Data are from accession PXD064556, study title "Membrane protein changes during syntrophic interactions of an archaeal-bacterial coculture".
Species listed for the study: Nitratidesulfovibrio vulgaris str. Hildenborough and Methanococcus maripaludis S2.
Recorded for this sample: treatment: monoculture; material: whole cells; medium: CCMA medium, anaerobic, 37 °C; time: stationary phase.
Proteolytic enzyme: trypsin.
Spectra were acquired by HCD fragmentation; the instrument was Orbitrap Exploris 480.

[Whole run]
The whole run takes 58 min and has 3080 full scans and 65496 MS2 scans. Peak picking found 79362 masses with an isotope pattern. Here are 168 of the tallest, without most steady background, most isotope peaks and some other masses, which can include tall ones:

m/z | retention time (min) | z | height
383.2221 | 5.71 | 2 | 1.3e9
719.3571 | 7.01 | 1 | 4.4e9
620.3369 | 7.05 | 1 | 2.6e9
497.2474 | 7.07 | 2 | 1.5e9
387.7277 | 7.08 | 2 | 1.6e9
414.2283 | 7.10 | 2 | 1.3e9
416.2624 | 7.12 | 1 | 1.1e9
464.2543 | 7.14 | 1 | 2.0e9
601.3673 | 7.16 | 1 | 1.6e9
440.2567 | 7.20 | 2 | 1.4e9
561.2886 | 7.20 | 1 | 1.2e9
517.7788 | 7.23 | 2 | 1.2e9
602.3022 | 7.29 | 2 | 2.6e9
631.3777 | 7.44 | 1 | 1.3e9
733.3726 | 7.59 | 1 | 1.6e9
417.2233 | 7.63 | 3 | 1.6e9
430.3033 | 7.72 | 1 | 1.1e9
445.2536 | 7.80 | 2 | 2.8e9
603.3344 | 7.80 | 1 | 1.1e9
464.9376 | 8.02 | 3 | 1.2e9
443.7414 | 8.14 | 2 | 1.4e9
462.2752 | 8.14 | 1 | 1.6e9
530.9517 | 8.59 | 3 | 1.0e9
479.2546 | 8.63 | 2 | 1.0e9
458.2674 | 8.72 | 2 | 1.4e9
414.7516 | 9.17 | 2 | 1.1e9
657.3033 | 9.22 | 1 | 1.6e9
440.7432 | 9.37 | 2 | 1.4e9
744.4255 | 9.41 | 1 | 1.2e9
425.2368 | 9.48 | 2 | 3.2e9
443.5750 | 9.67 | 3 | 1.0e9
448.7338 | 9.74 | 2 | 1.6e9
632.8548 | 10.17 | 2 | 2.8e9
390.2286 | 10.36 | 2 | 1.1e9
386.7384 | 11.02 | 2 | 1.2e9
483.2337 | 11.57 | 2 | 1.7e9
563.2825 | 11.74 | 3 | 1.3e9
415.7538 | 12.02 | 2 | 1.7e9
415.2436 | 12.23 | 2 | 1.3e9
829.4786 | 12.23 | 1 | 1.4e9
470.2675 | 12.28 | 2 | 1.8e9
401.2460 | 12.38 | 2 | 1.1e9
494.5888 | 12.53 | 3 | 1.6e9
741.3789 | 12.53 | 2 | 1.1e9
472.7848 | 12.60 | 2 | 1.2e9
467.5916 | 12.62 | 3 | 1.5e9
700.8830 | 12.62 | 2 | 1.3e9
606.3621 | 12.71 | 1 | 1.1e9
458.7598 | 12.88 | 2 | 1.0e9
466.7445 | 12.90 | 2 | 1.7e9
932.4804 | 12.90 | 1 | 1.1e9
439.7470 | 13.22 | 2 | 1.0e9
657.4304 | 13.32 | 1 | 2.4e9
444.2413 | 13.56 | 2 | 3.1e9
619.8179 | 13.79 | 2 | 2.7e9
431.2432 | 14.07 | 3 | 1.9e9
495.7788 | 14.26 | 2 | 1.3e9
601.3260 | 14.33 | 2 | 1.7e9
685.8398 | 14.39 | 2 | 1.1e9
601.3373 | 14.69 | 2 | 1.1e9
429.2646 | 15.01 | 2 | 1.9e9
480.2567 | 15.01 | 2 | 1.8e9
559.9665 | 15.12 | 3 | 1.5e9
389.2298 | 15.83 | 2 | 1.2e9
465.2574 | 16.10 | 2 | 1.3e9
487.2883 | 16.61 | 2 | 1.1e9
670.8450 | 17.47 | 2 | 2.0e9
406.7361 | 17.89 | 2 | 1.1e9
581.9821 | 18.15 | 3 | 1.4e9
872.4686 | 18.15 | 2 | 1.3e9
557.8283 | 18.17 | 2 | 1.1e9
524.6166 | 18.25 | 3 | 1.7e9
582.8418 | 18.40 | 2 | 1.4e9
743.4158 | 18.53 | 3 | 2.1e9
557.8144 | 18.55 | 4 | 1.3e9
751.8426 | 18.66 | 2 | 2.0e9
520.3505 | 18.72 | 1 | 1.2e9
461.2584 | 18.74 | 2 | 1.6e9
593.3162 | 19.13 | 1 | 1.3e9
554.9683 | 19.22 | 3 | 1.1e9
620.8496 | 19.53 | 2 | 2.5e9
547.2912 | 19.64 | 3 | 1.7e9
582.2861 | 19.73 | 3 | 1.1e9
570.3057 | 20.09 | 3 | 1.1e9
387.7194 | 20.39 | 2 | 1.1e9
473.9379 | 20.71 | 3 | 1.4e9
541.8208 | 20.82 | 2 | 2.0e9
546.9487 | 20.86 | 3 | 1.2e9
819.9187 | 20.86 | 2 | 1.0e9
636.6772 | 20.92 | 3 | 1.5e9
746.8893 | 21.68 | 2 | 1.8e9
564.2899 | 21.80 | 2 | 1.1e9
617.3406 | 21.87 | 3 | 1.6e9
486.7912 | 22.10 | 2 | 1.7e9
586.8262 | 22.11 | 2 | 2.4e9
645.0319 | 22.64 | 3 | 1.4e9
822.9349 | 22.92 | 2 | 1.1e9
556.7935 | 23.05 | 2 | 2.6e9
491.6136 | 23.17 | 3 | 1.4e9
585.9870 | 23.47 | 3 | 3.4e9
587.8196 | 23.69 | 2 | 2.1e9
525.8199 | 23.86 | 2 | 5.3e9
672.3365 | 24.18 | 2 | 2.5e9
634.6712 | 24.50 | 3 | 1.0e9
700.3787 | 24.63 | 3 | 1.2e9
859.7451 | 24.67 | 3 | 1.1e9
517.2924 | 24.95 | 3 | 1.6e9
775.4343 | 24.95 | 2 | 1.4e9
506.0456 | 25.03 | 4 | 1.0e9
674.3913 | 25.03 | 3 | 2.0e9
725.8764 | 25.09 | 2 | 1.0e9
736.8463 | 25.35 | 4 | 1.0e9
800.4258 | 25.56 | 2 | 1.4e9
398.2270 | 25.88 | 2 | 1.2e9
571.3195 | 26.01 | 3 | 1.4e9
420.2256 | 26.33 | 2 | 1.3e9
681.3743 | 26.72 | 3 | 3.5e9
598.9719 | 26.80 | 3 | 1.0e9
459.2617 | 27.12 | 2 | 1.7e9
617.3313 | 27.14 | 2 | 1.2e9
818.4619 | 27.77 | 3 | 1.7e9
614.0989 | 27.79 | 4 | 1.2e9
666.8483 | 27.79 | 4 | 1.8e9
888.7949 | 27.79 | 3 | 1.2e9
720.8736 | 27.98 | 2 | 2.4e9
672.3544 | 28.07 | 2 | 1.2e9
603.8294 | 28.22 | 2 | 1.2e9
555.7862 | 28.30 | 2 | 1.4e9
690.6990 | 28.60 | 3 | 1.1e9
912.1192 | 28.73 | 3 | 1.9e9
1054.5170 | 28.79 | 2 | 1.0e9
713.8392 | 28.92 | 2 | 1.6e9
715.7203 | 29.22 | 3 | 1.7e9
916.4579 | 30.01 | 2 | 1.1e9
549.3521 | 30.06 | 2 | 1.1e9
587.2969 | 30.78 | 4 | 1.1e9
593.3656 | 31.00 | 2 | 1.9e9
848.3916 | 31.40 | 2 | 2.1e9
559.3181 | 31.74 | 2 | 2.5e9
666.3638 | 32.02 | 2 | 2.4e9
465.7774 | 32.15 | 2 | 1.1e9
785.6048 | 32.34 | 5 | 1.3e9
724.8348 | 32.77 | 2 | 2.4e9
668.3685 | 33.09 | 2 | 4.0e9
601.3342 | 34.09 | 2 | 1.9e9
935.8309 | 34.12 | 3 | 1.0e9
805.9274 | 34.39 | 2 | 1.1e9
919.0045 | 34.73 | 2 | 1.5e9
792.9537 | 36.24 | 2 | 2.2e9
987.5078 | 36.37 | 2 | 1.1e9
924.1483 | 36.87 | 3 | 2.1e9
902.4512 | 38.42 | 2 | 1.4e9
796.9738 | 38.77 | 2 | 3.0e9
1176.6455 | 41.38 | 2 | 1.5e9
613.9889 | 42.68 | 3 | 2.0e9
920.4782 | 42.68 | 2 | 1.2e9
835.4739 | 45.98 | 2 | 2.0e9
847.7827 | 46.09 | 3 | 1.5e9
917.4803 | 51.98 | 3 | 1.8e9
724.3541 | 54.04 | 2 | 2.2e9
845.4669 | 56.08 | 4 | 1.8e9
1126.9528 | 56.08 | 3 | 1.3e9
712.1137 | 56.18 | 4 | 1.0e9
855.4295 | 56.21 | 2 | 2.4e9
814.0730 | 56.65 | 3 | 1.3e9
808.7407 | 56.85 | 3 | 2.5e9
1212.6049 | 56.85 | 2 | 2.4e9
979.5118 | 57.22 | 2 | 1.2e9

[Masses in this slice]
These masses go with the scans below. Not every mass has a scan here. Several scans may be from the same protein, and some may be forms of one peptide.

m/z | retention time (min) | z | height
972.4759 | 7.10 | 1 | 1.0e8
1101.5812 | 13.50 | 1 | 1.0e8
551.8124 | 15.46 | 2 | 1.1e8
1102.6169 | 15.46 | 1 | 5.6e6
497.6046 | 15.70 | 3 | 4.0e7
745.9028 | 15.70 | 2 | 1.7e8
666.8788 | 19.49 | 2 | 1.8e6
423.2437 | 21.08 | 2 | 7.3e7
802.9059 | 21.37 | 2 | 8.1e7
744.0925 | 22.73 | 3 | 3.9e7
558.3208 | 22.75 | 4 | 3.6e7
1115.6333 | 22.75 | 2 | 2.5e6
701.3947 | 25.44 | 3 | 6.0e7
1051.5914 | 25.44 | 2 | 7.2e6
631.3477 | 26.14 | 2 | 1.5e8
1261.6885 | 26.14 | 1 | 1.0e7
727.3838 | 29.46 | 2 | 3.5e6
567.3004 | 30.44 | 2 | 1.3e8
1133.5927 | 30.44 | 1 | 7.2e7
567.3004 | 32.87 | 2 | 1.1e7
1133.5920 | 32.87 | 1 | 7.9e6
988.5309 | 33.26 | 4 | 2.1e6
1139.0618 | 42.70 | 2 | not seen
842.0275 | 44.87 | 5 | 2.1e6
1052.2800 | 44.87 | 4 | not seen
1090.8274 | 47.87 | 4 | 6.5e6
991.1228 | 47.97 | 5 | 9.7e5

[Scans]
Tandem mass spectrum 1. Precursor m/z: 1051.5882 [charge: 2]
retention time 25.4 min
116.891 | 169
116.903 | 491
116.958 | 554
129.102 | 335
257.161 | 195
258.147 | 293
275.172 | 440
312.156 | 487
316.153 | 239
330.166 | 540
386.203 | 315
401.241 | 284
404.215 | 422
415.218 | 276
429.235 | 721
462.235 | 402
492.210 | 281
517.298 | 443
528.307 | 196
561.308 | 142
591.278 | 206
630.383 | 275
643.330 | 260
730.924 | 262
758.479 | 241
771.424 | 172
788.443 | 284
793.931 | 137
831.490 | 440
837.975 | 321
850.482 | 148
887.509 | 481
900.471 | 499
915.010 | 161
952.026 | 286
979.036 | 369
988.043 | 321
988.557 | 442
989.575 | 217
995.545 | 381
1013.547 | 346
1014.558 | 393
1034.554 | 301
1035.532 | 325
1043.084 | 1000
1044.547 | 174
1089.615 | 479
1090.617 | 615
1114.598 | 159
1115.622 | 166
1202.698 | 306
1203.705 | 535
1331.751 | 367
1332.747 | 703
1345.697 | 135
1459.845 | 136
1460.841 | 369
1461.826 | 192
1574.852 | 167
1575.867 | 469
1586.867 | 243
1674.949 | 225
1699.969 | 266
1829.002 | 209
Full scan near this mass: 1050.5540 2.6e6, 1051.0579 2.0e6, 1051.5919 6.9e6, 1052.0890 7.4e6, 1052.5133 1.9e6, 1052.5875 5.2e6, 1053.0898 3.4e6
Peak labels:
  275.17 y2
  404.22 y3
  517.30 y4
  630.38 y5
  758.48 y6
  988.56 y8
  1089.62 y9
  1202.70 y10
  1331.75 y11
  1459.85 y12
  1574.85 y13
  330.17 b3
  429.24 b4
  528.31 b5
  643.33 b6
  771.42 b7
  900.47 b8
  1013.55 b9
  1114.60 b10
  129.10 y1-H2O
  257.16 y2-H2O
  258.15 y2-NH3
  386.20 y3-H2O
  312.16 b3-H2O
  995.55 b9-H2O
  401.24 a4
  316.15 int(SEV)
  415.22 int(SEVV)
  1014.56 b9 isotope
  1090.62 y9 isotope
Likeliest peptide: ISEVVDKEITTEKLLEQK (secure, 99%)
From: Hydroxymethylglutaryl-CoA synthase (MMP1211, Q6LXY3)

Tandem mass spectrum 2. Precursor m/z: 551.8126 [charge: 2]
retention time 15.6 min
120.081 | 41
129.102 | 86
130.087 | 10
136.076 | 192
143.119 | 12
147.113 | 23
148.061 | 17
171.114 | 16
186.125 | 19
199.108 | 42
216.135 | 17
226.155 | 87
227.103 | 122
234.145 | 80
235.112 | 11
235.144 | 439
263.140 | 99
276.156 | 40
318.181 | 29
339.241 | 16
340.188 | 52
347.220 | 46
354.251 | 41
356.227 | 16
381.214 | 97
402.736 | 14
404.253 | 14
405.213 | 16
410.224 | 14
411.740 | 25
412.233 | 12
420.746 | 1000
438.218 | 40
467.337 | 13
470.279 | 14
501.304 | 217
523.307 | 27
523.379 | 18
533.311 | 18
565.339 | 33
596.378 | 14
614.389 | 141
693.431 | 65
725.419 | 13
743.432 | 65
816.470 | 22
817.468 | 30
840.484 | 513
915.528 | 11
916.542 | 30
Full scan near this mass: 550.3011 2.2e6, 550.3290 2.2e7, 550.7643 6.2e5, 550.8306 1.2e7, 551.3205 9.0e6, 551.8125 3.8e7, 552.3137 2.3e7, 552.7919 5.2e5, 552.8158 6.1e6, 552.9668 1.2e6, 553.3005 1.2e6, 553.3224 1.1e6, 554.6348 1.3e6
Peak labels:
  148.06 y1
  276.16 y2
  404.25 y3
  501.30 y4
  614.39 y5
  743.43 y6
  840.48 y7
  420.75 y7 2+
  470.28 y8 2+
  263.14 b2
  596.38 y5-H2O
  725.42 y6-H2O
  411.74 y7-H2O 2+
  412.23 y7-NH3 2+
  235.14 a2
  199.11 int(PE-CO)
  226.16 int(PK)
  227.10 int(PE)
  339.24 int(LPK)
  340.19 int(PEL)
  354.25 int(PKK)
  467.34 int(LPKK)
  565.34 int(PELPK)
  693.43 int(PELPKK)
  136.08 immonium Y
Likeliest peptide: YVPELPKKE (secure, 99%)
From: Tetrahydromethanopterin S-methyltransferase subunit C (mtrC, Q6LWZ2)

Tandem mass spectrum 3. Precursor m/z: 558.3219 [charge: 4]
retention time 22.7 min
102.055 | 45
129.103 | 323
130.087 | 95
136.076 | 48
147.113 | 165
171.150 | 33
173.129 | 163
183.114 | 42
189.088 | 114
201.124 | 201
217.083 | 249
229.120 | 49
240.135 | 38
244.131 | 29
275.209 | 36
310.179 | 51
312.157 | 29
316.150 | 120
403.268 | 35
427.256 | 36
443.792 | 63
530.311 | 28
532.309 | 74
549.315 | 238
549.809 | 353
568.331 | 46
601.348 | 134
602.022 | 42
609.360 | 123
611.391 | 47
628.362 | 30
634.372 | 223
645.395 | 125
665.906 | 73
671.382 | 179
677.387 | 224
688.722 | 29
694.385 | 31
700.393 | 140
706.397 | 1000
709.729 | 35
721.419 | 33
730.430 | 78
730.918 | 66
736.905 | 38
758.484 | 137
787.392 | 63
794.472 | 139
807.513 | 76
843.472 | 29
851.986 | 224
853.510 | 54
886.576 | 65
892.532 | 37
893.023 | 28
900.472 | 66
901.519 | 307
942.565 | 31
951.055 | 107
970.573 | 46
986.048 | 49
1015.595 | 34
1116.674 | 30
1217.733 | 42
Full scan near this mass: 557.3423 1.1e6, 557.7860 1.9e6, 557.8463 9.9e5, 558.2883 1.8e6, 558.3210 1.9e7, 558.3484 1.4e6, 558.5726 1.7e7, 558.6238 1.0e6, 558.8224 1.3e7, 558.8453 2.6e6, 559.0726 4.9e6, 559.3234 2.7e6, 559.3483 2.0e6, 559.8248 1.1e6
Compared with scan 1, the neutral mass is about 128.10 Da heavier. Shared peaks include scan 1's b8. Shifted by that mass: that scan's y2 to 403.27 (y3 here), y3 to 532.31 (y4 here), y4 to 645.40 (y5 here), y5 to 758.48 (y6 here), y6 to 886.58 (y7 here).
Peak labels:
  147.11 y1
  275.21 y2
  403.27 y3
  532.31 y4
  645.40 y5
  758.48 y6
  886.58 y7
  443.79 y7 2+
  1116.67 y9
  609.36 y10 2+
  665.91 y11 2+
  730.43 y12 2+
  794.47 y13 2+
  851.99 y14 2+
  568.33 y14 3+
  901.52 y15 2+
  601.35 y15 3+
  951.06 y16 2+
  634.37 y16 3+
  677.39 y17 3+
  706.40 y18 3+
  201.12 b2
  900.47 b8
  736.91 b13 2+
  129.10 y1-H2O
  130.09 y1-NH3
  628.36 y5-NH3
  721.42 y12-H2O 2+
  843.47 y14-NH3 2+
  183.11 b2-H2O
  312.16 b3-H2O
  173.13 a2
  189.09 int(SE-CO)
  217.08 int(SE)
  229.12 int(EV)
  244.13 int(DK)
  316.15 int(SEV)
  102.06 immonium E
Likeliest peptide: ISEVVDKEITTEKLLEQKK (secure, 99%)
From: Hydroxymethylglutaryl-CoA synthase (MMP1211, Q6LXY3)

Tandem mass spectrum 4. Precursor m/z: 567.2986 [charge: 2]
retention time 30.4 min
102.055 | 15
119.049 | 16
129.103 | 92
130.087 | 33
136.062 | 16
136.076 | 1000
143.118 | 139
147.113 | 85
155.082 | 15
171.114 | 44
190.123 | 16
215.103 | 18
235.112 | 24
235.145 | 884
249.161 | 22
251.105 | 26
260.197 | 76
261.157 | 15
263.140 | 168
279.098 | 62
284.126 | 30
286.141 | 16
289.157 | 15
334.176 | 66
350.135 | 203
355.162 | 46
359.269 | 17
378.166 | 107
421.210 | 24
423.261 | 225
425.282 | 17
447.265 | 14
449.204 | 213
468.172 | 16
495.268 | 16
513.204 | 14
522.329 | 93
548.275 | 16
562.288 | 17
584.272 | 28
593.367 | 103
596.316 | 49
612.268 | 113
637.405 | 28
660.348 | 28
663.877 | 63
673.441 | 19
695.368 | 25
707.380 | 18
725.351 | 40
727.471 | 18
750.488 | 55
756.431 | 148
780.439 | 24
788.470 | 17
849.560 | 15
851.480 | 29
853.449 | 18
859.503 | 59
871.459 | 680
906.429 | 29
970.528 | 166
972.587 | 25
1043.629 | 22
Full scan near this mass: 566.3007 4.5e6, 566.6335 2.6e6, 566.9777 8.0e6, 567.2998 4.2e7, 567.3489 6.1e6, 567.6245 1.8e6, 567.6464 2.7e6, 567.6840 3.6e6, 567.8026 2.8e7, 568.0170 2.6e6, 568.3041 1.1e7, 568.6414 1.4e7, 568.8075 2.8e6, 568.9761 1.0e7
Peak labels:
  147.11 y1
  260.20 y2
  423.26 y3
  522.33 y4
  593.37 y5
  756.43 y6
  871.46 y7
  970.53 y8
  263.14 b2
  378.17 b3
  612.27 b5
  129.10 y1-H2O
  130.09 y1-NH3
  853.45 y7-H2O
  235.15 a2
  584.27 a5
  143.12 int(AV-CO)
  171.11 int(AV)
  215.10 int(VD)
  251.11 int(DY-CO)
  279.10 int(DY)
  334.18 int(YAV)
  350.14 int(DYA)
  447.27 int(AVYL)
  449.20 int(VDYA)
  136.08 immonium Y
Likeliest peptide: YVDYAVYLK (secure, 99%)
From: Hydroxymethylglutaryl-CoA synthase (MMP1211, Q6LXY3) (or a close relative)
Looks chimeric with: KLNAPLIVAAITGGHPK, charge 3, m/z 567.35; its peaks: y5 495.27, y6 596.32, b6 637.41, b7 750.49, y8 780.44, b8 849.56, y9 851.48

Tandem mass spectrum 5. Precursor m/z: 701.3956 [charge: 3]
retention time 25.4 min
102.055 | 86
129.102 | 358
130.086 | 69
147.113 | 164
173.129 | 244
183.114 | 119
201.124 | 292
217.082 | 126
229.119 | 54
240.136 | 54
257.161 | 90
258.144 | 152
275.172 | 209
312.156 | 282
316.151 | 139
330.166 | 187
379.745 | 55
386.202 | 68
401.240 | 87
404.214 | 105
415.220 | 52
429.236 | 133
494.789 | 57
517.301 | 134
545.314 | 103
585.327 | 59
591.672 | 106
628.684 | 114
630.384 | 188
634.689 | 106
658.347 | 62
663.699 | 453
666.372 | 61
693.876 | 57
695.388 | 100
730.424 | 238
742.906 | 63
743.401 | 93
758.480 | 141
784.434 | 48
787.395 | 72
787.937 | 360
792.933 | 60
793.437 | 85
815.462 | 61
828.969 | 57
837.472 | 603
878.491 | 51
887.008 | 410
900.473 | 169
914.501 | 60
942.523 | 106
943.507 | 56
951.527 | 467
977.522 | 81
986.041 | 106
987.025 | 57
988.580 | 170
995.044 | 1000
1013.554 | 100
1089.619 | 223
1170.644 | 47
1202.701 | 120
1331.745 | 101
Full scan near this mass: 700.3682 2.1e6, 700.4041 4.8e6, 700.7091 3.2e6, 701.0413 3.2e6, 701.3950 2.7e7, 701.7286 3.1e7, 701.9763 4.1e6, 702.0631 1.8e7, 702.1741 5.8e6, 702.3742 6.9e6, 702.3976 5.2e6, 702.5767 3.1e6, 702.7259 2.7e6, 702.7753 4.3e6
Same neutral mass as scan 1, at another charge and at about the same time. Shared peaks include that scan's y2, y3, y4, y5, y6, y9, y10 and y11.
Peak labels:
  147.11 y1
  275.17 y2
  404.21 y3
  517.30 y4
  630.38 y5
  758.48 y6
  379.75 y6 2+
  494.79 y8 2+
  1089.62 y9
  545.31 y9 2+
  1202.70 y10
  1331.75 y11
  666.37 y11 2+
  730.42 y12 2+
  787.94 y13 2+
  837.47 y14 2+
  887.01 y15 2+
  591.67 y15 3+
  951.53 y16 2+
  634.69 y16 3+
  995.04 y17 2+
  663.70 y17 3+
  201.12 b2
  330.17 b3
  429.24 b4
  900.47 b8
  1013.55 b9
  793.44 b14 2+
  914.50 b16 2+
  129.10 y1-H2O
  130.09 y1-NH3
  257.16 y2-H2O
  258.14 y2-NH3
  386.20 y3-H2O
  878.49 y15-NH3 2+
  942.52 y16-H2O 2+
  986.04 y17-H2O 2+
  183.11 b2-H2O
  312.16 b3-H2O
  784.43 b14-H2O 2+
  173.13 a2
  401.24 a4
  695.39 p-H2O 3+
  217.08 int(SE)
  229.12 int(EV)
  316.15 int(SEV)
  415.22 int(SEVV)
  102.06 immonium E
Likeliest peptide: ISEVVDKEITTEKLLEQK (secure, 99%)
From: Hydroxymethylglutaryl-CoA synthase (MMP1211, Q6LXY3)

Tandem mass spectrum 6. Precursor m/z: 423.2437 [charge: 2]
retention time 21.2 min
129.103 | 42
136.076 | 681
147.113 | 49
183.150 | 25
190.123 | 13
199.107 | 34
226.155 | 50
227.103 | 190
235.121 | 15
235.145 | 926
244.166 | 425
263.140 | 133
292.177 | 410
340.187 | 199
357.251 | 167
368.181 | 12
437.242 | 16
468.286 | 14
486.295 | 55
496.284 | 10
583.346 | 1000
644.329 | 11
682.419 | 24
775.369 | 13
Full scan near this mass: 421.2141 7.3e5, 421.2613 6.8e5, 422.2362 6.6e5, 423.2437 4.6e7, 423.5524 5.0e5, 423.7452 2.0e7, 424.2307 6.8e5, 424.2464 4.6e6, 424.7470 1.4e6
Compared with scan 2, the neutral mass is about 257.14 Da lighter. Shared peaks include that scan's b2. Shifted by that mass: scan 2's y3 to 147.11 (y1 here), y4 to 244.17 (y2 here), y5 to 357.25 (y3 here), y6 to 486.30 (y4 here), y7 to 583.35 (y5 here).
Peak labels:
  147.11 y1
  244.17 y2
  357.25 y3
  486.30 y4
  583.35 y5
  292.18 y5 2+
  682.42 y6
  263.14 b2
  129.10 y1-H2O
  226.16 y2-H2O
  468.29 y4-H2O
  235.15 a2
  199.11 int(PE-CO)
  227.10 int(PE)
  340.19 int(PEL)
  437.24 int(PELP)
  136.08 immonium Y
Likeliest peptide: YVPELPK (secure, 99%)
From: Tetrahydromethanopterin S-methyltransferase subunit C (mtrC, Q6LWZ2)

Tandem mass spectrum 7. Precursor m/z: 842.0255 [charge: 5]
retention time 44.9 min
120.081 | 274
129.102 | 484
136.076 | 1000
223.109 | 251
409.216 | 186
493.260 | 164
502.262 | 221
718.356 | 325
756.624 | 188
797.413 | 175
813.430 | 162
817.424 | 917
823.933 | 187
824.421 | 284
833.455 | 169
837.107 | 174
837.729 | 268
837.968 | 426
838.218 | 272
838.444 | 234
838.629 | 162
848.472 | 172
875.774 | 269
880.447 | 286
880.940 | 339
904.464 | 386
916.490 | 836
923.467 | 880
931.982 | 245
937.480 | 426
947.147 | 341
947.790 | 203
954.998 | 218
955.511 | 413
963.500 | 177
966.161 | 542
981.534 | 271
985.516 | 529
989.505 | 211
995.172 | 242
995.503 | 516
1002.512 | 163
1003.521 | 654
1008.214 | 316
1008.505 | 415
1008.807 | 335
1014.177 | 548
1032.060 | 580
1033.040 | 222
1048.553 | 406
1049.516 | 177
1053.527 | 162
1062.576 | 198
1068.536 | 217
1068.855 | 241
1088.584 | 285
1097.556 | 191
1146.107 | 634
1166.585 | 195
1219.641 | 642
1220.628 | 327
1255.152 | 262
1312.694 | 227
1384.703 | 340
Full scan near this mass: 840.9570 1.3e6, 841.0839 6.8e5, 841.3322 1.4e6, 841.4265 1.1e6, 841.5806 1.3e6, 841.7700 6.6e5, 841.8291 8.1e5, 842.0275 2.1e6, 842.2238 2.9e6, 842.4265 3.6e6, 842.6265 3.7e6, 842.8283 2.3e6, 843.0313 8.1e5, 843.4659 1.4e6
Peak labels:
  848.47 y7
  963.50 y8
  1062.58 y9
  931.98 y16 2+
  981.53 y17 2+
  1032.06 y18 2+
  1088.58 y19 2+
  1146.11 y20 2+
  1219.64 y21 2+
  813.43 y21 3+
  1255.15 y22 2+
  837.11 y22 3+
  1312.69 y23 2+
  904.46 y24 3+
  1384.70 y25 2+
  923.47 y25 3+
  947.15 y26 3+
  966.16 y27 3+
  995.17 y28 3+
  1014.18 y29 3+
  1068.54 y30 3+
  1097.56 y31 3+
  718.36 b6
  817.42 b7
  409.22 b7 2+
  916.49 b8
  1003.52 b9
  502.26 b9 2+
  1166.59 b10
  129.10 y1-H2O
  985.52 b9-H2O
  493.26 b9-H2O 2+
  838.63 p-NH3 5+
  120.08 immonium F
  136.08 immonium Y
  995.50 y28 3+ isotope
Likeliest peptide: ADDRIFVVSYGSGAGSDAFDITVTDRISEVVDKEITTEK (secure, 99%)
From: Hydroxymethylglutaryl-CoA synthase (MMP1211, Q6LXY3)

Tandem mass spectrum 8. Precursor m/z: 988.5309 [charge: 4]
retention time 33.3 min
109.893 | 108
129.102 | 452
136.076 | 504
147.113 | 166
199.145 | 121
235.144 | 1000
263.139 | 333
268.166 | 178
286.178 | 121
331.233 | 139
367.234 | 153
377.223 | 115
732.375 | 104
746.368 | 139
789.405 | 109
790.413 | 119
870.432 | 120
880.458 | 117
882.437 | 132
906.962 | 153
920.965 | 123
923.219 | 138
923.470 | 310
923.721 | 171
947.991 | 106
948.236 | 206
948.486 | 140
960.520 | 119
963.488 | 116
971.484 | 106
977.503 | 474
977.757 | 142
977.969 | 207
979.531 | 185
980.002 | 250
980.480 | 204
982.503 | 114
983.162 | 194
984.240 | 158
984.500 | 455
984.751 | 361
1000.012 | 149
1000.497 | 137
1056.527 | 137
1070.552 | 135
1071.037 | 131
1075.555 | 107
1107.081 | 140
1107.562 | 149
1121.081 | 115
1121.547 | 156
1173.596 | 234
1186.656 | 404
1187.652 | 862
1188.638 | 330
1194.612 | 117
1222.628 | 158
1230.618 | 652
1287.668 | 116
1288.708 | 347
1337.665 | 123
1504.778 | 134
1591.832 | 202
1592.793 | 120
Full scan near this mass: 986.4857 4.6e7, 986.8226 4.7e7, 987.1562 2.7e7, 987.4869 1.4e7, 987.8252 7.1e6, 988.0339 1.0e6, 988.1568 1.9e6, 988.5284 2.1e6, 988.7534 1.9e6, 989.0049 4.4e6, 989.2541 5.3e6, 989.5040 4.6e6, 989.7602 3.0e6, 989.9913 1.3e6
Peak labels: nothing assigned
Likeliest peptide: unidentified

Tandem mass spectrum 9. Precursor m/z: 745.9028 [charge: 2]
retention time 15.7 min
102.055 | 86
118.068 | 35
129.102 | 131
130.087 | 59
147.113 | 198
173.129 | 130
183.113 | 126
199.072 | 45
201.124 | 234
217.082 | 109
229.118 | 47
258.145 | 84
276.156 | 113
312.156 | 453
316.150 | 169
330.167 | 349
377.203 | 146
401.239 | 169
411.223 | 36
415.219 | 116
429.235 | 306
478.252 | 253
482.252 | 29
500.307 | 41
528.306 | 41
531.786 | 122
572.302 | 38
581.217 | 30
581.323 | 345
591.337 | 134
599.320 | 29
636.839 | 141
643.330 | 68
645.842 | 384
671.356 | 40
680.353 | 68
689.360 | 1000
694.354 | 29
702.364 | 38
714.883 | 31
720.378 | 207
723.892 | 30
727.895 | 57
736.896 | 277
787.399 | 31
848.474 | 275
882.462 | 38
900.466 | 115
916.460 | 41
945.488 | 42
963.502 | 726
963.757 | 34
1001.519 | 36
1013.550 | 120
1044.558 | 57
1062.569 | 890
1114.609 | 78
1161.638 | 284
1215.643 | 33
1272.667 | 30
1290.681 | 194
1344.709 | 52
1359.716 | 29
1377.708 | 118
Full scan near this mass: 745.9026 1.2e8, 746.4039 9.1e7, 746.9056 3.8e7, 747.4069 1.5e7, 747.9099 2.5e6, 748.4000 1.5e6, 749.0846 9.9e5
Relative to scan 1, the neutral mass is about 611.37 Da lighter. Shared peaks include that scan's b3, b4, b5, b6, b8, b9 and b10. Shifted by that mass: that scan's y6 to 147.11 (y1 here), y9 to 478.25 (y4 here), y10 to 591.34 (y5 here), y11 to 720.38 (y6 here), y12 to 848.47 (y7 here).
Peak labels:
  147.11 y1
  276.16 y2
  377.20 y3
  478.25 y4
  591.34 y5
  720.38 y6
  848.47 y7
  963.50 y8
  482.25 y8 2+
  1062.57 y9
  531.79 y9 2+
  1161.64 y10
  581.32 y10 2+
  1290.68 y11
  645.84 y11 2+
  1377.71 y12
  689.36 y12 2+
  201.12 b2
  330.17 b3
  429.24 b4
  528.31 b5
  643.33 b6
  900.47 b8
  1013.55 b9
  1114.61 b10
  1215.64 b11
  129.10 y1-H2O
  130.09 y1-NH3
  258.15 y2-H2O
  702.36 y6-H2O
  945.49 y8-H2O
  1044.56 y9-H2O
  1272.67 y11-H2O
  636.84 y11-H2O 2+
  680.35 y12-H2O 2+
  183.11 b2-H2O
  312.16 b3-H2O
  411.22 b4-H2O
  882.46 b8-H2O
  599.32 b11-H2O 2+
  173.13 a2
  401.24 a4
  500.31 a5
  736.90 p-H2O 2+
  199.07 int(SE-H2O)
  217.08 int(SE)
  229.12 int(EV)
  316.15 int(SEV)
  415.22 int(SEVV)
  102.06 immonium E
Likeliest peptide: ISEVVDKEITTEK (secure, 99%)
From: Hydroxymethylglutaryl-CoA synthase (MMP1211, Q6LXY3)

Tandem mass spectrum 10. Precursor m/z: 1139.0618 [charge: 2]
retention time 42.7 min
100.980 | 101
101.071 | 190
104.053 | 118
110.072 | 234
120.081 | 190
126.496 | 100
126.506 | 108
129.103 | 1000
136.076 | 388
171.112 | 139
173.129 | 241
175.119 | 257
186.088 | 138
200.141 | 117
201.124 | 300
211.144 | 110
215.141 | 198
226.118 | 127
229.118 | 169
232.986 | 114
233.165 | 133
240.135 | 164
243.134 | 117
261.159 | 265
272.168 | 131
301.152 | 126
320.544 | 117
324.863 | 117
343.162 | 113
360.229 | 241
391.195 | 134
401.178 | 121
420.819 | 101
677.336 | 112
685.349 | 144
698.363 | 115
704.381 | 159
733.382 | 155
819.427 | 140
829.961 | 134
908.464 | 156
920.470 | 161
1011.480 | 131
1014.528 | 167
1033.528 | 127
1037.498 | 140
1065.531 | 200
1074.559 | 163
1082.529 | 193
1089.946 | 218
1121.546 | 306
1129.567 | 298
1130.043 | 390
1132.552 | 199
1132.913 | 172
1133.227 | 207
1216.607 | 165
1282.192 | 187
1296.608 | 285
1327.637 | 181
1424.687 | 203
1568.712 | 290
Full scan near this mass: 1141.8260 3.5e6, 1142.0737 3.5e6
Peak labels:
  175.12 y1
  391.20 y3
  704.38 y6
  819.43 y7
  1296.61 y12
  1424.69 y14
  1568.71 y16
  1082.53 y21 2+
  261.16 b2
  360.23 b3
  233.17 a2
  1130.04 p-H2O 2+
  186.09 int(GAG)
  120.08 immonium F
  136.08 immonium Y
Likeliest peptide: IFVVSYGSGAGSDAFDITVTDR (probable, 90%)
From: Hydroxymethylglutaryl-CoA synthase (MMP1211, Q6LXY3) (or a close relative)

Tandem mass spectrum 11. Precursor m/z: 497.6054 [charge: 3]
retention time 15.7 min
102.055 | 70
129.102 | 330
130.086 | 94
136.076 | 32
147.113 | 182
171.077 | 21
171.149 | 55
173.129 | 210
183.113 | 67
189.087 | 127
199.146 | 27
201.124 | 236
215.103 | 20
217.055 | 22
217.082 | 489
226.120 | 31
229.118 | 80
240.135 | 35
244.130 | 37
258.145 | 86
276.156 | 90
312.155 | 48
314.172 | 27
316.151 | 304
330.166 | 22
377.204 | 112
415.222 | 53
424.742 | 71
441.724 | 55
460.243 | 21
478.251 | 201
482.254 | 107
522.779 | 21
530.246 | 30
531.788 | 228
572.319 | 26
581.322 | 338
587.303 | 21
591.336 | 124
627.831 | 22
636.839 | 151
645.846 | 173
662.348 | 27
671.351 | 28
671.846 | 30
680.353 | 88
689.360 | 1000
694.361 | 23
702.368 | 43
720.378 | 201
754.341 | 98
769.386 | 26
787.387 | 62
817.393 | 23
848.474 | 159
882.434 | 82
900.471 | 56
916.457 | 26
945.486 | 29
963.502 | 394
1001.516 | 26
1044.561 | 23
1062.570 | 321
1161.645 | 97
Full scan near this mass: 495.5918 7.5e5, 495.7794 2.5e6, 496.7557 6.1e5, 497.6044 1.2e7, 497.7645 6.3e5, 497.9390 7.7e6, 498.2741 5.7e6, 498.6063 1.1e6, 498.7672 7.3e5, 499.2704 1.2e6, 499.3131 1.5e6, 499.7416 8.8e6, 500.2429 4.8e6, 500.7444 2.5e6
The same neutral mass as scan 9, in a different charge state and at about the same time. The peaks in common include scan 9's y8, y8 2+, y9, y9 2+, y10, y10 2+, y11 2+ and y12 2+.
Peak labels:
  147.11 y1
  276.16 y2
  377.20 y3
  478.25 y4
  591.34 y5
  720.38 y6
  848.47 y7
  424.74 y7 2+
  963.50 y8
  482.25 y8 2+
  1062.57 y9
  531.79 y9 2+
  1161.65 y10
  581.32 y10 2+
  645.85 y11 2+
  689.36 y12 2+
  201.12 b2
  330.17 b3
  900.47 b8
  129.10 y1-H2O
  130.09 y1-NH3
  258.15 y2-H2O
  460.24 y4-H2O
  702.37 y6-H2O
  945.49 y8-H2O
  1044.56 y9-H2O
  522.78 y9-H2O 2+
  572.32 y10-H2O 2+
  636.84 y11-H2O 2+
  680.35 y12-H2O 2+
  183.11 b2-H2O
  312.16 b3-H2O
  173.13 a2
  171.15 int(VV-CO)
  189.09 int(SE-CO)
  199.15 int(VV)
  215.10 int(VD)
  217.08 int(SE)
  229.12 int(EV)
  244.13 int(DK)
  314.17 int(VVD)
  316.15 int(SEV)
  415.22 int(SEVV)
  102.06 immonium E
Likeliest peptide: ISEVVDKEITTEK (secure, 99%)
From: Hydroxymethylglutaryl-CoA synthase (MMP1211, Q6LXY3)

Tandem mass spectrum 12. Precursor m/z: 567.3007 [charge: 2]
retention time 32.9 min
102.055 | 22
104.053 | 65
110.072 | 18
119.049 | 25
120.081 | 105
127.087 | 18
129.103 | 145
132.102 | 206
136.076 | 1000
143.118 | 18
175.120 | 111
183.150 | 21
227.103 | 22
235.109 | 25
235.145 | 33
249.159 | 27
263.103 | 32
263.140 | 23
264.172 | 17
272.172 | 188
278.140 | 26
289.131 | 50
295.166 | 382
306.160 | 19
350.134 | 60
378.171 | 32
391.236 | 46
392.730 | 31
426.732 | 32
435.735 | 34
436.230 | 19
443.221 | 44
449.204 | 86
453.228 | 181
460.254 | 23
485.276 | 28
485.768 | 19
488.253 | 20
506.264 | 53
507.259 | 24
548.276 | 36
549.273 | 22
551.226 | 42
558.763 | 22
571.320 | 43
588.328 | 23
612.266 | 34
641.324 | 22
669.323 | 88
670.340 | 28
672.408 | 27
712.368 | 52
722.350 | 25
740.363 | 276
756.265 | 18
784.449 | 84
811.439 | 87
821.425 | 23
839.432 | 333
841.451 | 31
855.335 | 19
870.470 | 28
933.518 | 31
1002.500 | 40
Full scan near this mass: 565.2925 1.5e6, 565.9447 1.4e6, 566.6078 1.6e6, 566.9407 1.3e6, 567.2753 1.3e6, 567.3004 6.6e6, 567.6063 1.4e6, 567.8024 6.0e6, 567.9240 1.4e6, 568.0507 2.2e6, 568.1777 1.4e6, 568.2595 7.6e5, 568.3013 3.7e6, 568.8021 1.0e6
Peak labels:
  132.10 y1
  295.17 y2
  391.24 b3
  506.26 b4
  669.32 b5
  740.36 b6
  839.43 b7
  1002.50 b8
  488.25 b4-H2O
  722.35 b6-H2O
  821.43 b7-H2O
  264.17 a2
  712.37 a6
  811.44 a7
  235.11 int(YA)
  235.15 int(YV-CO)
  263.14 int(YV)
  350.13 int(DYA)
  449.20 int(VDYA)
  136.08 immonium Y
Likeliest peptide: KYVDYAVYL (secure, 99%)
From: Hydroxymethylglutaryl-CoA synthase (MMP1211, Q6LXY3) (or a close relative)

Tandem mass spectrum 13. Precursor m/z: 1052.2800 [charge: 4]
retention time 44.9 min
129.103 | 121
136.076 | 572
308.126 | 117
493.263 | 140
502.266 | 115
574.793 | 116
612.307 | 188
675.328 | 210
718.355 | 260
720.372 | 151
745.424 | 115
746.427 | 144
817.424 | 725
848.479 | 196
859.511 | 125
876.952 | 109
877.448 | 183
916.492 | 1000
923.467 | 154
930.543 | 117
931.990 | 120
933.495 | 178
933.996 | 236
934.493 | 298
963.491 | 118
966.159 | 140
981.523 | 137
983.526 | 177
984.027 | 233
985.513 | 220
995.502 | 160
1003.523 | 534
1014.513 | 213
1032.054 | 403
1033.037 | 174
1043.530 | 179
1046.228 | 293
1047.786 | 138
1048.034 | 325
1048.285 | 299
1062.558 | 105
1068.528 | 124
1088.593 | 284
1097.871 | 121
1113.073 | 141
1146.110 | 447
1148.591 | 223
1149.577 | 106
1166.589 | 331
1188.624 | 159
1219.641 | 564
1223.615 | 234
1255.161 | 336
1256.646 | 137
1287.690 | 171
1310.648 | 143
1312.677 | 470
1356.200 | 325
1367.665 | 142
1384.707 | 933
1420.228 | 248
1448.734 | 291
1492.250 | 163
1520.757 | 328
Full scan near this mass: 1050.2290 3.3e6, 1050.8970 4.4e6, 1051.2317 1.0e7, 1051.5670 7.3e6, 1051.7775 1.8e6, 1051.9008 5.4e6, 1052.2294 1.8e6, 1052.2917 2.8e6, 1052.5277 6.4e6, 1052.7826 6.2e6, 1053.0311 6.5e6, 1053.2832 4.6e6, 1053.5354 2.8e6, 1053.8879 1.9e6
Same neutral mass as scan 7, in a different charge state and at about the same time. Shared peaks include that scan's y20 2+, y21 2+, y22 2+, y23 2+, y25 2+, y25 3+, y27 3+ and y30 3+.
Peak labels:
  720.37 y6
  848.48 y7
  963.49 y8
  1062.56 y9
  931.99 y16 2+
  981.52 y17 2+
  1032.05 y18 2+
  1088.59 y19 2+
  1146.11 y20 2+
  1219.64 y21 2+
  1255.16 y22 2+
  1312.68 y23 2+
  1356.20 y24 2+
  1384.71 y25 2+
  923.47 y25 3+
  1420.23 y26 2+
  1448.73 y27 2+
  966.16 y27 3+
  1492.25 y28 2+
  1520.76 y29 2+
  1068.53 y30 3+
  718.36 b6
  817.42 b7
  916.49 b8
  1003.52 b9
  502.27 b9 2+
  1166.59 b10
  1223.62 b11
  612.31 b11 2+
  1310.65 b12
  1367.67 b13
  129.10 y1-H2O
  985.51 b9-H2O
  493.26 b9-H2O 2+
  1148.59 b10-H2O
  1149.58 b10-NH3
  574.79 b10-H2O 2+
  675.33 b13-H2O 2+
  1047.79 p-H2O 4+
  1048.03 p-NH3 4+
  308.13 int(SYG)
  136.08 immonium Y
  1048.29 p-NH3 4+ isotope
Likeliest peptide: ADDRIFVVSYGSGAGSDAFDITVTDRISEVVDKEITTEK (secure, 99%)
From: Hydroxymethylglutaryl-CoA synthase (MMP1211, Q6LXY3)

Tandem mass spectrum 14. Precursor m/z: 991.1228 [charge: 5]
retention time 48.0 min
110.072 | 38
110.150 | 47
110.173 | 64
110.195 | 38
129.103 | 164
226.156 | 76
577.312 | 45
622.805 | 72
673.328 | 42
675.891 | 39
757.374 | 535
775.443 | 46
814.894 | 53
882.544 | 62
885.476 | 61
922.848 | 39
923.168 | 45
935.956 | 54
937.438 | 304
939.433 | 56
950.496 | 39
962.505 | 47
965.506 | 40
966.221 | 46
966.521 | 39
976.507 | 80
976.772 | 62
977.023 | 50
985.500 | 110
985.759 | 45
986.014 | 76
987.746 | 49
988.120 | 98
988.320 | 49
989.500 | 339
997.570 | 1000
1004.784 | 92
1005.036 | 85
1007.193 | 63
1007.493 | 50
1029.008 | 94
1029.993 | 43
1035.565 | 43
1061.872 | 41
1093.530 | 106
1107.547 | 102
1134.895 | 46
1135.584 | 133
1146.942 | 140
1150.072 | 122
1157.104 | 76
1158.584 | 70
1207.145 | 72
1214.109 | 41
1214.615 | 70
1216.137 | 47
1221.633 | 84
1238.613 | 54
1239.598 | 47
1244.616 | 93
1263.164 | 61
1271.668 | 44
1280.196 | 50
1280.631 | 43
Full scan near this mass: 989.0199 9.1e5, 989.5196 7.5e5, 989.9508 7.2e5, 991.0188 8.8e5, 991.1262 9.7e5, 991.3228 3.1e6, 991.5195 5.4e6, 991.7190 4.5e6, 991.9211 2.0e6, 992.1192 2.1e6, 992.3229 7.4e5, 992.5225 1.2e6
Peak labels: nothing assigned
Likeliest peptide: no confident match

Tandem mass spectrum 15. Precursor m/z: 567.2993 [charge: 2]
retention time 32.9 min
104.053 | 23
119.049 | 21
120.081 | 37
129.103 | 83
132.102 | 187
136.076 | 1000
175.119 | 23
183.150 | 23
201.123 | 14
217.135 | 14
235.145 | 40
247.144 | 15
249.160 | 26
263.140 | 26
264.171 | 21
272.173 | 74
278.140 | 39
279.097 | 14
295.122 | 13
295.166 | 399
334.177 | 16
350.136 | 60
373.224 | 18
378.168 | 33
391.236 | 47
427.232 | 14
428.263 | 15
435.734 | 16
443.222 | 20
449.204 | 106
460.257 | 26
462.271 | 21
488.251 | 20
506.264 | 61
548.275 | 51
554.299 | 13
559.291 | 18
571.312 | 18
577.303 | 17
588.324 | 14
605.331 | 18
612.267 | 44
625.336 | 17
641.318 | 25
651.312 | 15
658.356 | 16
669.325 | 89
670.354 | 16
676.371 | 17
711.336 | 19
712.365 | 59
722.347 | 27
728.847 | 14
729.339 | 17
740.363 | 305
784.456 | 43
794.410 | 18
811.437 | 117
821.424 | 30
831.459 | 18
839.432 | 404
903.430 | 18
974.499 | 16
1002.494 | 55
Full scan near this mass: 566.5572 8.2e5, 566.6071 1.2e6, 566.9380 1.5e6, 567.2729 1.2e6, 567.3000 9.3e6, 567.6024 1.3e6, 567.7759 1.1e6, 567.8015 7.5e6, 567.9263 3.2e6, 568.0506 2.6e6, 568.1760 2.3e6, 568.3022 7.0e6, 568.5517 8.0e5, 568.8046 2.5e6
The same precursor as scan 4, but 2 min later. The peaks in common include scan 4's b2, b3 and b5.
Peak labels:
  263.14 b2
  378.17 b3
  612.27 b5
  711.34 b6
  129.10 y1-H2O
  427.23 y7-H2O 2+
  235.15 a2
  334.18 int(YAV)
  350.14 int(DYA)
  449.20 int(VDYA)
  136.08 immonium Y
Likeliest peptide: YVDYAVYLK (favoured, 80%)
From: Hydroxymethylglutaryl-CoA synthase (MMP1211, Q6LXY3) (or a close relative), if the peptide is right

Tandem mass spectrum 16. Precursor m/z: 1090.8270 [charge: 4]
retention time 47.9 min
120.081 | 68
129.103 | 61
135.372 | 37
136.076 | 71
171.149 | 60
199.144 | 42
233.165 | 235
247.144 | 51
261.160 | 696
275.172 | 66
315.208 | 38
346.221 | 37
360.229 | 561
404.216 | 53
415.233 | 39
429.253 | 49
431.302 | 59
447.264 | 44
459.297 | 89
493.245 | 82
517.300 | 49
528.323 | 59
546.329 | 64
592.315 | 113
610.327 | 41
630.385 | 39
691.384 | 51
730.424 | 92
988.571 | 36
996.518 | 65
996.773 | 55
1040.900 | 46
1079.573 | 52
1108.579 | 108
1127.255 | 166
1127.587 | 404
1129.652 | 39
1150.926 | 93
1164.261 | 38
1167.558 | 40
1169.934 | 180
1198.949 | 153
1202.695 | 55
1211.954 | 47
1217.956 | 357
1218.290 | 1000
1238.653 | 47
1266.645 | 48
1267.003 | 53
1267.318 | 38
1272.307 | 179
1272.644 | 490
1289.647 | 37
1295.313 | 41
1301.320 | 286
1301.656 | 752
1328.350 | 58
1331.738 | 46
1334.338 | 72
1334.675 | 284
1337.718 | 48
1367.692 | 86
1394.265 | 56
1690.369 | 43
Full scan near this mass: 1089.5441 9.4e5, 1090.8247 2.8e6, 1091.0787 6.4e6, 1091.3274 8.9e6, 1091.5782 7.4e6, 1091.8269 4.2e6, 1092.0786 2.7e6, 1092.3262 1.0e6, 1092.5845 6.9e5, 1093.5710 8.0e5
Compared with scan 5, this peptide measures about 2258.11 Da heavier. Recurring here: that scan's y2, y3, y4, y5, y10, y11 and y12 2+.
Peak labels:
  275.17 y2
  404.22 y3
  517.30 y4
  630.39 y5
  988.57 y8
  1202.70 y10
  1331.74 y11
  730.42 y12 2+
  1129.65 y19 2+
  1337.72 y23 2+
  1394.27 y24 2+
  1040.90 y27 3+
  1690.37 y30 2+
  1127.26 y30 3+
  1150.93 y31 3+
  1169.93 y32 3+
  1198.95 y33 3+
  1217.96 y34 3+
  1272.31 y35 3+
  1301.32 y36 3+
  1334.34 y37 3+
  261.16 b2
  360.23 b3
  459.30 b4
  546.33 b5
  129.10 y1-H2O
  528.32 b5-H2O
  691.38 b6-H2O
  233.17 a2
  431.30 a4
  171.15 int(VV-CO)
  199.14 int(VV)
  247.14 int(FV)
  120.08 immonium F
  136.08 immonium Y
  1127.59 y30 3+ isotope
  1218.29 y34 3+ isotope
  1272.64 y35 3+ isotope
  1301.66 y36 3+ isotope
  1334.68 y37 3+ isotope
Likeliest peptide: IFVVSYGSGAGSDAFDITVTDRISEVVDKEITTEKLLEQK (secure, 99%)
From: Hydroxymethylglutaryl-CoA synthase (MMP1211, Q6LXY3)

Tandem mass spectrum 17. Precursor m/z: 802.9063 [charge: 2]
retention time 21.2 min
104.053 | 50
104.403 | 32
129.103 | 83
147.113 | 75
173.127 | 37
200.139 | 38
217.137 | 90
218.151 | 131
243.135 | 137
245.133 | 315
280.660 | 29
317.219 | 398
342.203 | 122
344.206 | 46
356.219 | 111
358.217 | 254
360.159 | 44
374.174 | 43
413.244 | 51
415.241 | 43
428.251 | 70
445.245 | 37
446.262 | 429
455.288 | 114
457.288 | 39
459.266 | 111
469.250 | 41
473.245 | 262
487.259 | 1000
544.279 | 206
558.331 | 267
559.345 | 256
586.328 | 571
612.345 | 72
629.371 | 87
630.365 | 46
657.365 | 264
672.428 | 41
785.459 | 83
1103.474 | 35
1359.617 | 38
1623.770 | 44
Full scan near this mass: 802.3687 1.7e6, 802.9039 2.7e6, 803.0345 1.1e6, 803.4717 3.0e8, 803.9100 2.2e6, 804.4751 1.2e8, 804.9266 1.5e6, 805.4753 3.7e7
Peak labels: nothing assigned
Likeliest peptide: no reliable match

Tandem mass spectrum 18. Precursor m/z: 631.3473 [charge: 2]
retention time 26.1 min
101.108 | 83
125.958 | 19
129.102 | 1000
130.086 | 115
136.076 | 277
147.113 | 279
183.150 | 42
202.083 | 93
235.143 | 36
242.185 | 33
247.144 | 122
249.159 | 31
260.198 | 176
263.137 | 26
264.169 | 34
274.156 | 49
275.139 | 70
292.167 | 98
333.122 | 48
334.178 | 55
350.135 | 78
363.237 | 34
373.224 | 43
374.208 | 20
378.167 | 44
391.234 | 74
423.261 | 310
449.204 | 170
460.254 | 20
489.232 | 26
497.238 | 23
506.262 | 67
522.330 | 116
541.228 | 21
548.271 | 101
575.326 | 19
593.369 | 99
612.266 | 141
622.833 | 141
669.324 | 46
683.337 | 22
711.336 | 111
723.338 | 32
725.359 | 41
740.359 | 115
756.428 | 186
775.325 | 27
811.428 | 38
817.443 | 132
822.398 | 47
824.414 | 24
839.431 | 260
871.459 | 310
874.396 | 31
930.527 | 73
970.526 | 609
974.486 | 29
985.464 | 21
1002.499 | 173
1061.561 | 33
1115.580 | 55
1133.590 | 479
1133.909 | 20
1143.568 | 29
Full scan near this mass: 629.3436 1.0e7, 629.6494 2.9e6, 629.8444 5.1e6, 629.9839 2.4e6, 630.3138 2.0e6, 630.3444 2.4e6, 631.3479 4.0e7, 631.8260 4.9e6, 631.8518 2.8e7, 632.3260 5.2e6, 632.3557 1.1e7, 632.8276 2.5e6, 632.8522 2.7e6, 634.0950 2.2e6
Relative to scan 12, this peptide measures about 128.09 Da heavier. Recurring here: scan 12's b3, b4, b5, b6, b7 and b8. Shifted by that mass: that scan's y1 to 260.20 (y2 here), y2 to 423.26 (y3 here).
Peak labels:
  147.11 y1
  260.20 y2
  423.26 y3
  522.33 y4
  593.37 y5
  756.43 y6
  871.46 y7
  970.53 y8
  1133.59 y9
  292.17 b2
  391.23 b3
  506.26 b4
  669.32 b5
  740.36 b6
  839.43 b7
  1002.50 b8
  1115.58 b9
  129.10 y1-H2O
  130.09 y1-NH3
  242.19 y2-H2O
  274.16 b2-H2O
  275.14 b2-NH3
  373.22 b3-H2O
  374.21 b3-NH3
  489.23 b4-NH3
  723.34 b6-NH3
  822.40 b7-NH3
  985.46 b8-NH3
  101.11 a1
  264.17 a2
  363.24 a3
  622.83 p-NH3 2+
  235.14 int(YV-CO)
  263.14 int(YV)
  334.18 int(YAV)
  350.14 int(DYA)
  378.17 int(YVD)
  449.20 int(VDYA)
  497.24 int(YAVY)
  541.23 int(YVDY)
  136.08 immonium Y
Likeliest peptide: KYVDYAVYLK (secure, 99%)
From: Hydroxymethylglutaryl-CoA synthase (MMP1211, Q6LXY3) (or a close relative)

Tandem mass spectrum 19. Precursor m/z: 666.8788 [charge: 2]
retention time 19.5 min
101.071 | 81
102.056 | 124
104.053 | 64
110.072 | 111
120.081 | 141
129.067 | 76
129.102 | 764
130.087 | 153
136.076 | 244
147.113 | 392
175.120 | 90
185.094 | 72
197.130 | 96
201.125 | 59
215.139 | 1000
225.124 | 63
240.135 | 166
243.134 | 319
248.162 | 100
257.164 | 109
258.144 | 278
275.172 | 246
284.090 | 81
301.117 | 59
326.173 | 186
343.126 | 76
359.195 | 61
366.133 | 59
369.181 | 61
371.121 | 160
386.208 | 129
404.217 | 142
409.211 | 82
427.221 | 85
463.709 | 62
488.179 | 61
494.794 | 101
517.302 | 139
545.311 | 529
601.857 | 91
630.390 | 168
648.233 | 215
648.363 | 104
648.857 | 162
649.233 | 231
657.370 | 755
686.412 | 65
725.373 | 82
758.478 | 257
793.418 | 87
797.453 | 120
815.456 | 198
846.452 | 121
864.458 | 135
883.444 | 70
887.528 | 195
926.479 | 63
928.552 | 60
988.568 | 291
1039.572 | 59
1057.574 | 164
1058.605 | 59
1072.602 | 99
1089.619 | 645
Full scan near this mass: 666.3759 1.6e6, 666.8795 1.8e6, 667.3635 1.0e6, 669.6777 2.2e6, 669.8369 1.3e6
Peak labels:
  147.11 y1
  275.17 y2
  404.22 y3
  517.30 y4
  630.39 y5
  758.48 y6
  887.53 y7
  988.57 y8
  494.79 y8 2+
  1089.62 y9
  545.31 y9 2+
  601.86 y10 2+
  243.13 b2
  815.46 b7
  928.55 b8
  1057.57 b9
  129.10 y1-H2O
  130.09 y1-NH3
  257.16 y2-H2O
  258.14 y2-NH3
  386.21 y3-H2O
  1072.60 y9-NH3
  225.12 b2-H2O
  326.17 b3-H2O
  427.22 b4-H2O
  797.45 b7-H2O
  1039.57 b9-H2O
  102.06 a1
  215.14 a2
  657.37 p-H2O 2+
  359.20 int(TEK)
  101.07 immonium Q
Likeliest peptide: EITTEKLLEQK via the M+1 peak (secure, 99%)
From: Hydroxymethylglutaryl-CoA synthase (MMP1211, Q6LXY3)

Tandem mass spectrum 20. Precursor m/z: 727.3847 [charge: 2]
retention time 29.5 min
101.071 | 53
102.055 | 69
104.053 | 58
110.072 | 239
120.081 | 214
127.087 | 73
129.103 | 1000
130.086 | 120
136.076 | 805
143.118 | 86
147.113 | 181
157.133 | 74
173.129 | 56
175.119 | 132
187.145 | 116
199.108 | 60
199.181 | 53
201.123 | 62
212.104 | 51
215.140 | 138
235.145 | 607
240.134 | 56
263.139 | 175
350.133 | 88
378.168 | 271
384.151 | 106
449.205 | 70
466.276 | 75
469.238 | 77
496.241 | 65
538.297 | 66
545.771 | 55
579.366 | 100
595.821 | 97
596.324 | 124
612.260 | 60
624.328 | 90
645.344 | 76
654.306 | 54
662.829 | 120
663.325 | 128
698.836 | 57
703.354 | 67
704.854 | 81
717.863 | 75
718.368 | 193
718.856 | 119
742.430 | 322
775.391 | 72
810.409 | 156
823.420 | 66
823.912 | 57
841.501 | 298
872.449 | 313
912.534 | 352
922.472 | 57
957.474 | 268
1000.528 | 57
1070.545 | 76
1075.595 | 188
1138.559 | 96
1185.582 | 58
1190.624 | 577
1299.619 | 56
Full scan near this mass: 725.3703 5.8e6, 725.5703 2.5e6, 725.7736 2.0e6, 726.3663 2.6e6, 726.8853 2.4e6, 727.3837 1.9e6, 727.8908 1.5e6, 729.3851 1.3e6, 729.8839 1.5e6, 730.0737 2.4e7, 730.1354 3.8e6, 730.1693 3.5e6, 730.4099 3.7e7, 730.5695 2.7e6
Peak labels:
  175.12 y1
  466.28 y3
  579.37 y4
  742.43 y5
  841.50 y6
  912.53 y7
  1075.60 y8
  538.30 y8 2+
  1190.62 y9
  595.82 y9 2+
  645.34 y10 2+
  263.14 b2
  378.17 b3
  612.26 b5
  235.15 a2
  717.86 p-H2O 2+
  718.37 p-NH3 2+
  350.13 int(DYA)
  449.21 int(VDYA)
  136.08 immonium Y
  596.32 y9 2+ isotope
Likeliest peptide: YVDYAVYLKYR via the M+1 peak (secure, 99%)
From: Hydroxymethylglutaryl-CoA synthase (MMP1211, Q6LXY3) (or a close relative)

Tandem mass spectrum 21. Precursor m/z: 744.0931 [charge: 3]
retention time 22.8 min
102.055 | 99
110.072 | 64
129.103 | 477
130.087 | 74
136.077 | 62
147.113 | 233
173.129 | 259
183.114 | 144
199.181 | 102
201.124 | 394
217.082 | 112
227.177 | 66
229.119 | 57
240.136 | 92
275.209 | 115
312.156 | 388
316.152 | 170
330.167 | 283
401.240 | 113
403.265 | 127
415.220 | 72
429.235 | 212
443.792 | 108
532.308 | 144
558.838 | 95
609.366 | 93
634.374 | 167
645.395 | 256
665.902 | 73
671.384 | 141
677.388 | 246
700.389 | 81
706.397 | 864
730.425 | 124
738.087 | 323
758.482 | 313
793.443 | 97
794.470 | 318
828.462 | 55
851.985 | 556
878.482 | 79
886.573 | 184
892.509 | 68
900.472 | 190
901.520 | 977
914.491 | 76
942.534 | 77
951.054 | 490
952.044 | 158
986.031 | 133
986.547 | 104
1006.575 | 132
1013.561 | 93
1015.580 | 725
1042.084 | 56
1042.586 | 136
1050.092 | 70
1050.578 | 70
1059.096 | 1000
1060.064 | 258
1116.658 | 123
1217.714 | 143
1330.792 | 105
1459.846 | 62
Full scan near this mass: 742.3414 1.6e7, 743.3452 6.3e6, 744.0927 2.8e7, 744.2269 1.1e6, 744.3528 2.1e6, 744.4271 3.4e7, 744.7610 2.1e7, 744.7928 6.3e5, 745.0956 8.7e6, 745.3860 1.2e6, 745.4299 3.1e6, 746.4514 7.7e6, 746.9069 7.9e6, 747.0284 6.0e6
Same neutral mass as scan 3, at another charge and at about the same time. The peaks in common include scan 3's y12 2+, y13 2+, y14 2+, y15 2+, y16 2+, y16 3+, y17 3+ and y18 3+.
Peak labels:
  147.11 y1
  275.21 y2
  403.27 y3
  532.31 y4
  645.40 y5
  758.48 y6
  886.57 y7
  443.79 y7 2+
  1116.66 y9
  558.84 y9 2+
  1217.71 y10
  609.37 y10 2+
  1330.79 y11
  665.90 y11 2+
  1459.85 y12
  730.43 y12 2+
  794.47 y13 2+
  851.99 y14 2+
  901.52 y15 2+
  951.05 y16 2+
  634.37 y16 3+
  1015.58 y17 2+
  677.39 y17 3+
  1059.10 y18 2+
  706.40 y18 3+
  201.12 b2
  330.17 b3
  429.24 b4
  900.47 b8
  1013.56 b9
  793.44 b14 2+
  914.49 b16 2+
  1042.59 b18 2+
  129.10 y1-H2O
  130.09 y1-NH3
  892.51 y15-H2O 2+
  942.53 y16-NH3 2+
  1006.58 y17-H2O 2+
  1050.09 y18-H2O 2+
  1050.58 y18-NH3 2+
  183.11 b2-H2O
  312.16 b3-H2O
  173.13 a2
  401.24 a4
  738.09 p-H2O 3+
  199.18 int(LL-CO)
  217.08 int(SE)
  227.18 int(LL)
  229.12 int(EV)
  316.15 int(SEV)
  415.22 int(SEVV)
  102.06 immonium E
Likeliest peptide: ISEVVDKEITTEKLLEQKK (secure, 99%)
From: Hydroxymethylglutaryl-CoA synthase (MMP1211, Q6LXY3)

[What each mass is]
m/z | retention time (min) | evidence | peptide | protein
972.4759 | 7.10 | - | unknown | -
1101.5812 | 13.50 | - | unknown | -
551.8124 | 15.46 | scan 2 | YVPELPKKE | mtrC
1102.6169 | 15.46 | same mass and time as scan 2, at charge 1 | YVPELPKKE | mtrC
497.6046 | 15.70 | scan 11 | ISEVVDKEITTEK | MMP1211
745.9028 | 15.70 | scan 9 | ISEVVDKEITTEK | MMP1211
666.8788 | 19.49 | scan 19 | EITTEKLLEQK via the M+1 peak | MMP1211
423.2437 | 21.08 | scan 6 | YVPELPK | mtrC
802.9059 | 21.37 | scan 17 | unknown | -
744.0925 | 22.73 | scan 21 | ISEVVDKEITTEKLLEQKK | MMP1211
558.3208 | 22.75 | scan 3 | ISEVVDKEITTEKLLEQKK | MMP1211
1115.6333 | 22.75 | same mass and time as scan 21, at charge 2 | ISEVVDKEITTEKLLEQKK | MMP1211
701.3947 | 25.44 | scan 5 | ISEVVDKEITTEKLLEQK | MMP1211
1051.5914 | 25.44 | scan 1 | ISEVVDKEITTEKLLEQK | MMP1211
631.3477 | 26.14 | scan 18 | KYVDYAVYLK | MMP1211 (or a close relative)
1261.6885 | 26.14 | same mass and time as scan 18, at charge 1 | KYVDYAVYLK | MMP1211 (or a close relative)
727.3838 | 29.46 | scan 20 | YVDYAVYLKYR via the M+1 peak | MMP1211 (or a close relative)
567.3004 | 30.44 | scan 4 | YVDYAVYLK | MMP1211 (or a close relative)
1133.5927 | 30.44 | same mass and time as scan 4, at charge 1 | YVDYAVYLK | MMP1211 (or a close relative)
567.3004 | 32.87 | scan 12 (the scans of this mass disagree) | KYVDYAVYL | MMP1211 (or a close relative)
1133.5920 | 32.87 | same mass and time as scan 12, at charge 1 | KYVDYAVYL | MMP1211 (or a close relative)
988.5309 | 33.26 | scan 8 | unknown | -
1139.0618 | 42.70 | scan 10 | IFVVSYGSGAGSDAFDITVTDR | MMP1211 (or a close relative)
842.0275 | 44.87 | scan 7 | ADDRIFVVSYGSGAGSDAFDITVTDRISEVVDKEITTEK | MMP1211
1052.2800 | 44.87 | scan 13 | ADDRIFVVSYGSGAGSDAFDITVTDRISEVVDKEITTEK | MMP1211
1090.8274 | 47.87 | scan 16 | IFVVSYGSGAGSDAFDITVTDRISEVVDKEITTEKLLEQK | MMP1211
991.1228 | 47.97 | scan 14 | unknown | -

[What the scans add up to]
- Scans 1, 3, 4, 5, 7, 9, 10, 11, 12, 13, 16, 18, 19, 20 and 21: 11 peptides of Hydroxymethylglutaryl-CoA synthase (MMP1211, Q6LXY3). These scans cover residues 289-344 of its 349 residues. 5 of the peptides could also come from a close relative. Scan 15 may belong here too.
- Scans 2 and 6: 2 peptides of Tetrahydromethanopterin S-methyltransferase subunit C (mtrC, Q6LWZ2). These scans cover residues 254-262 of its 262 residues.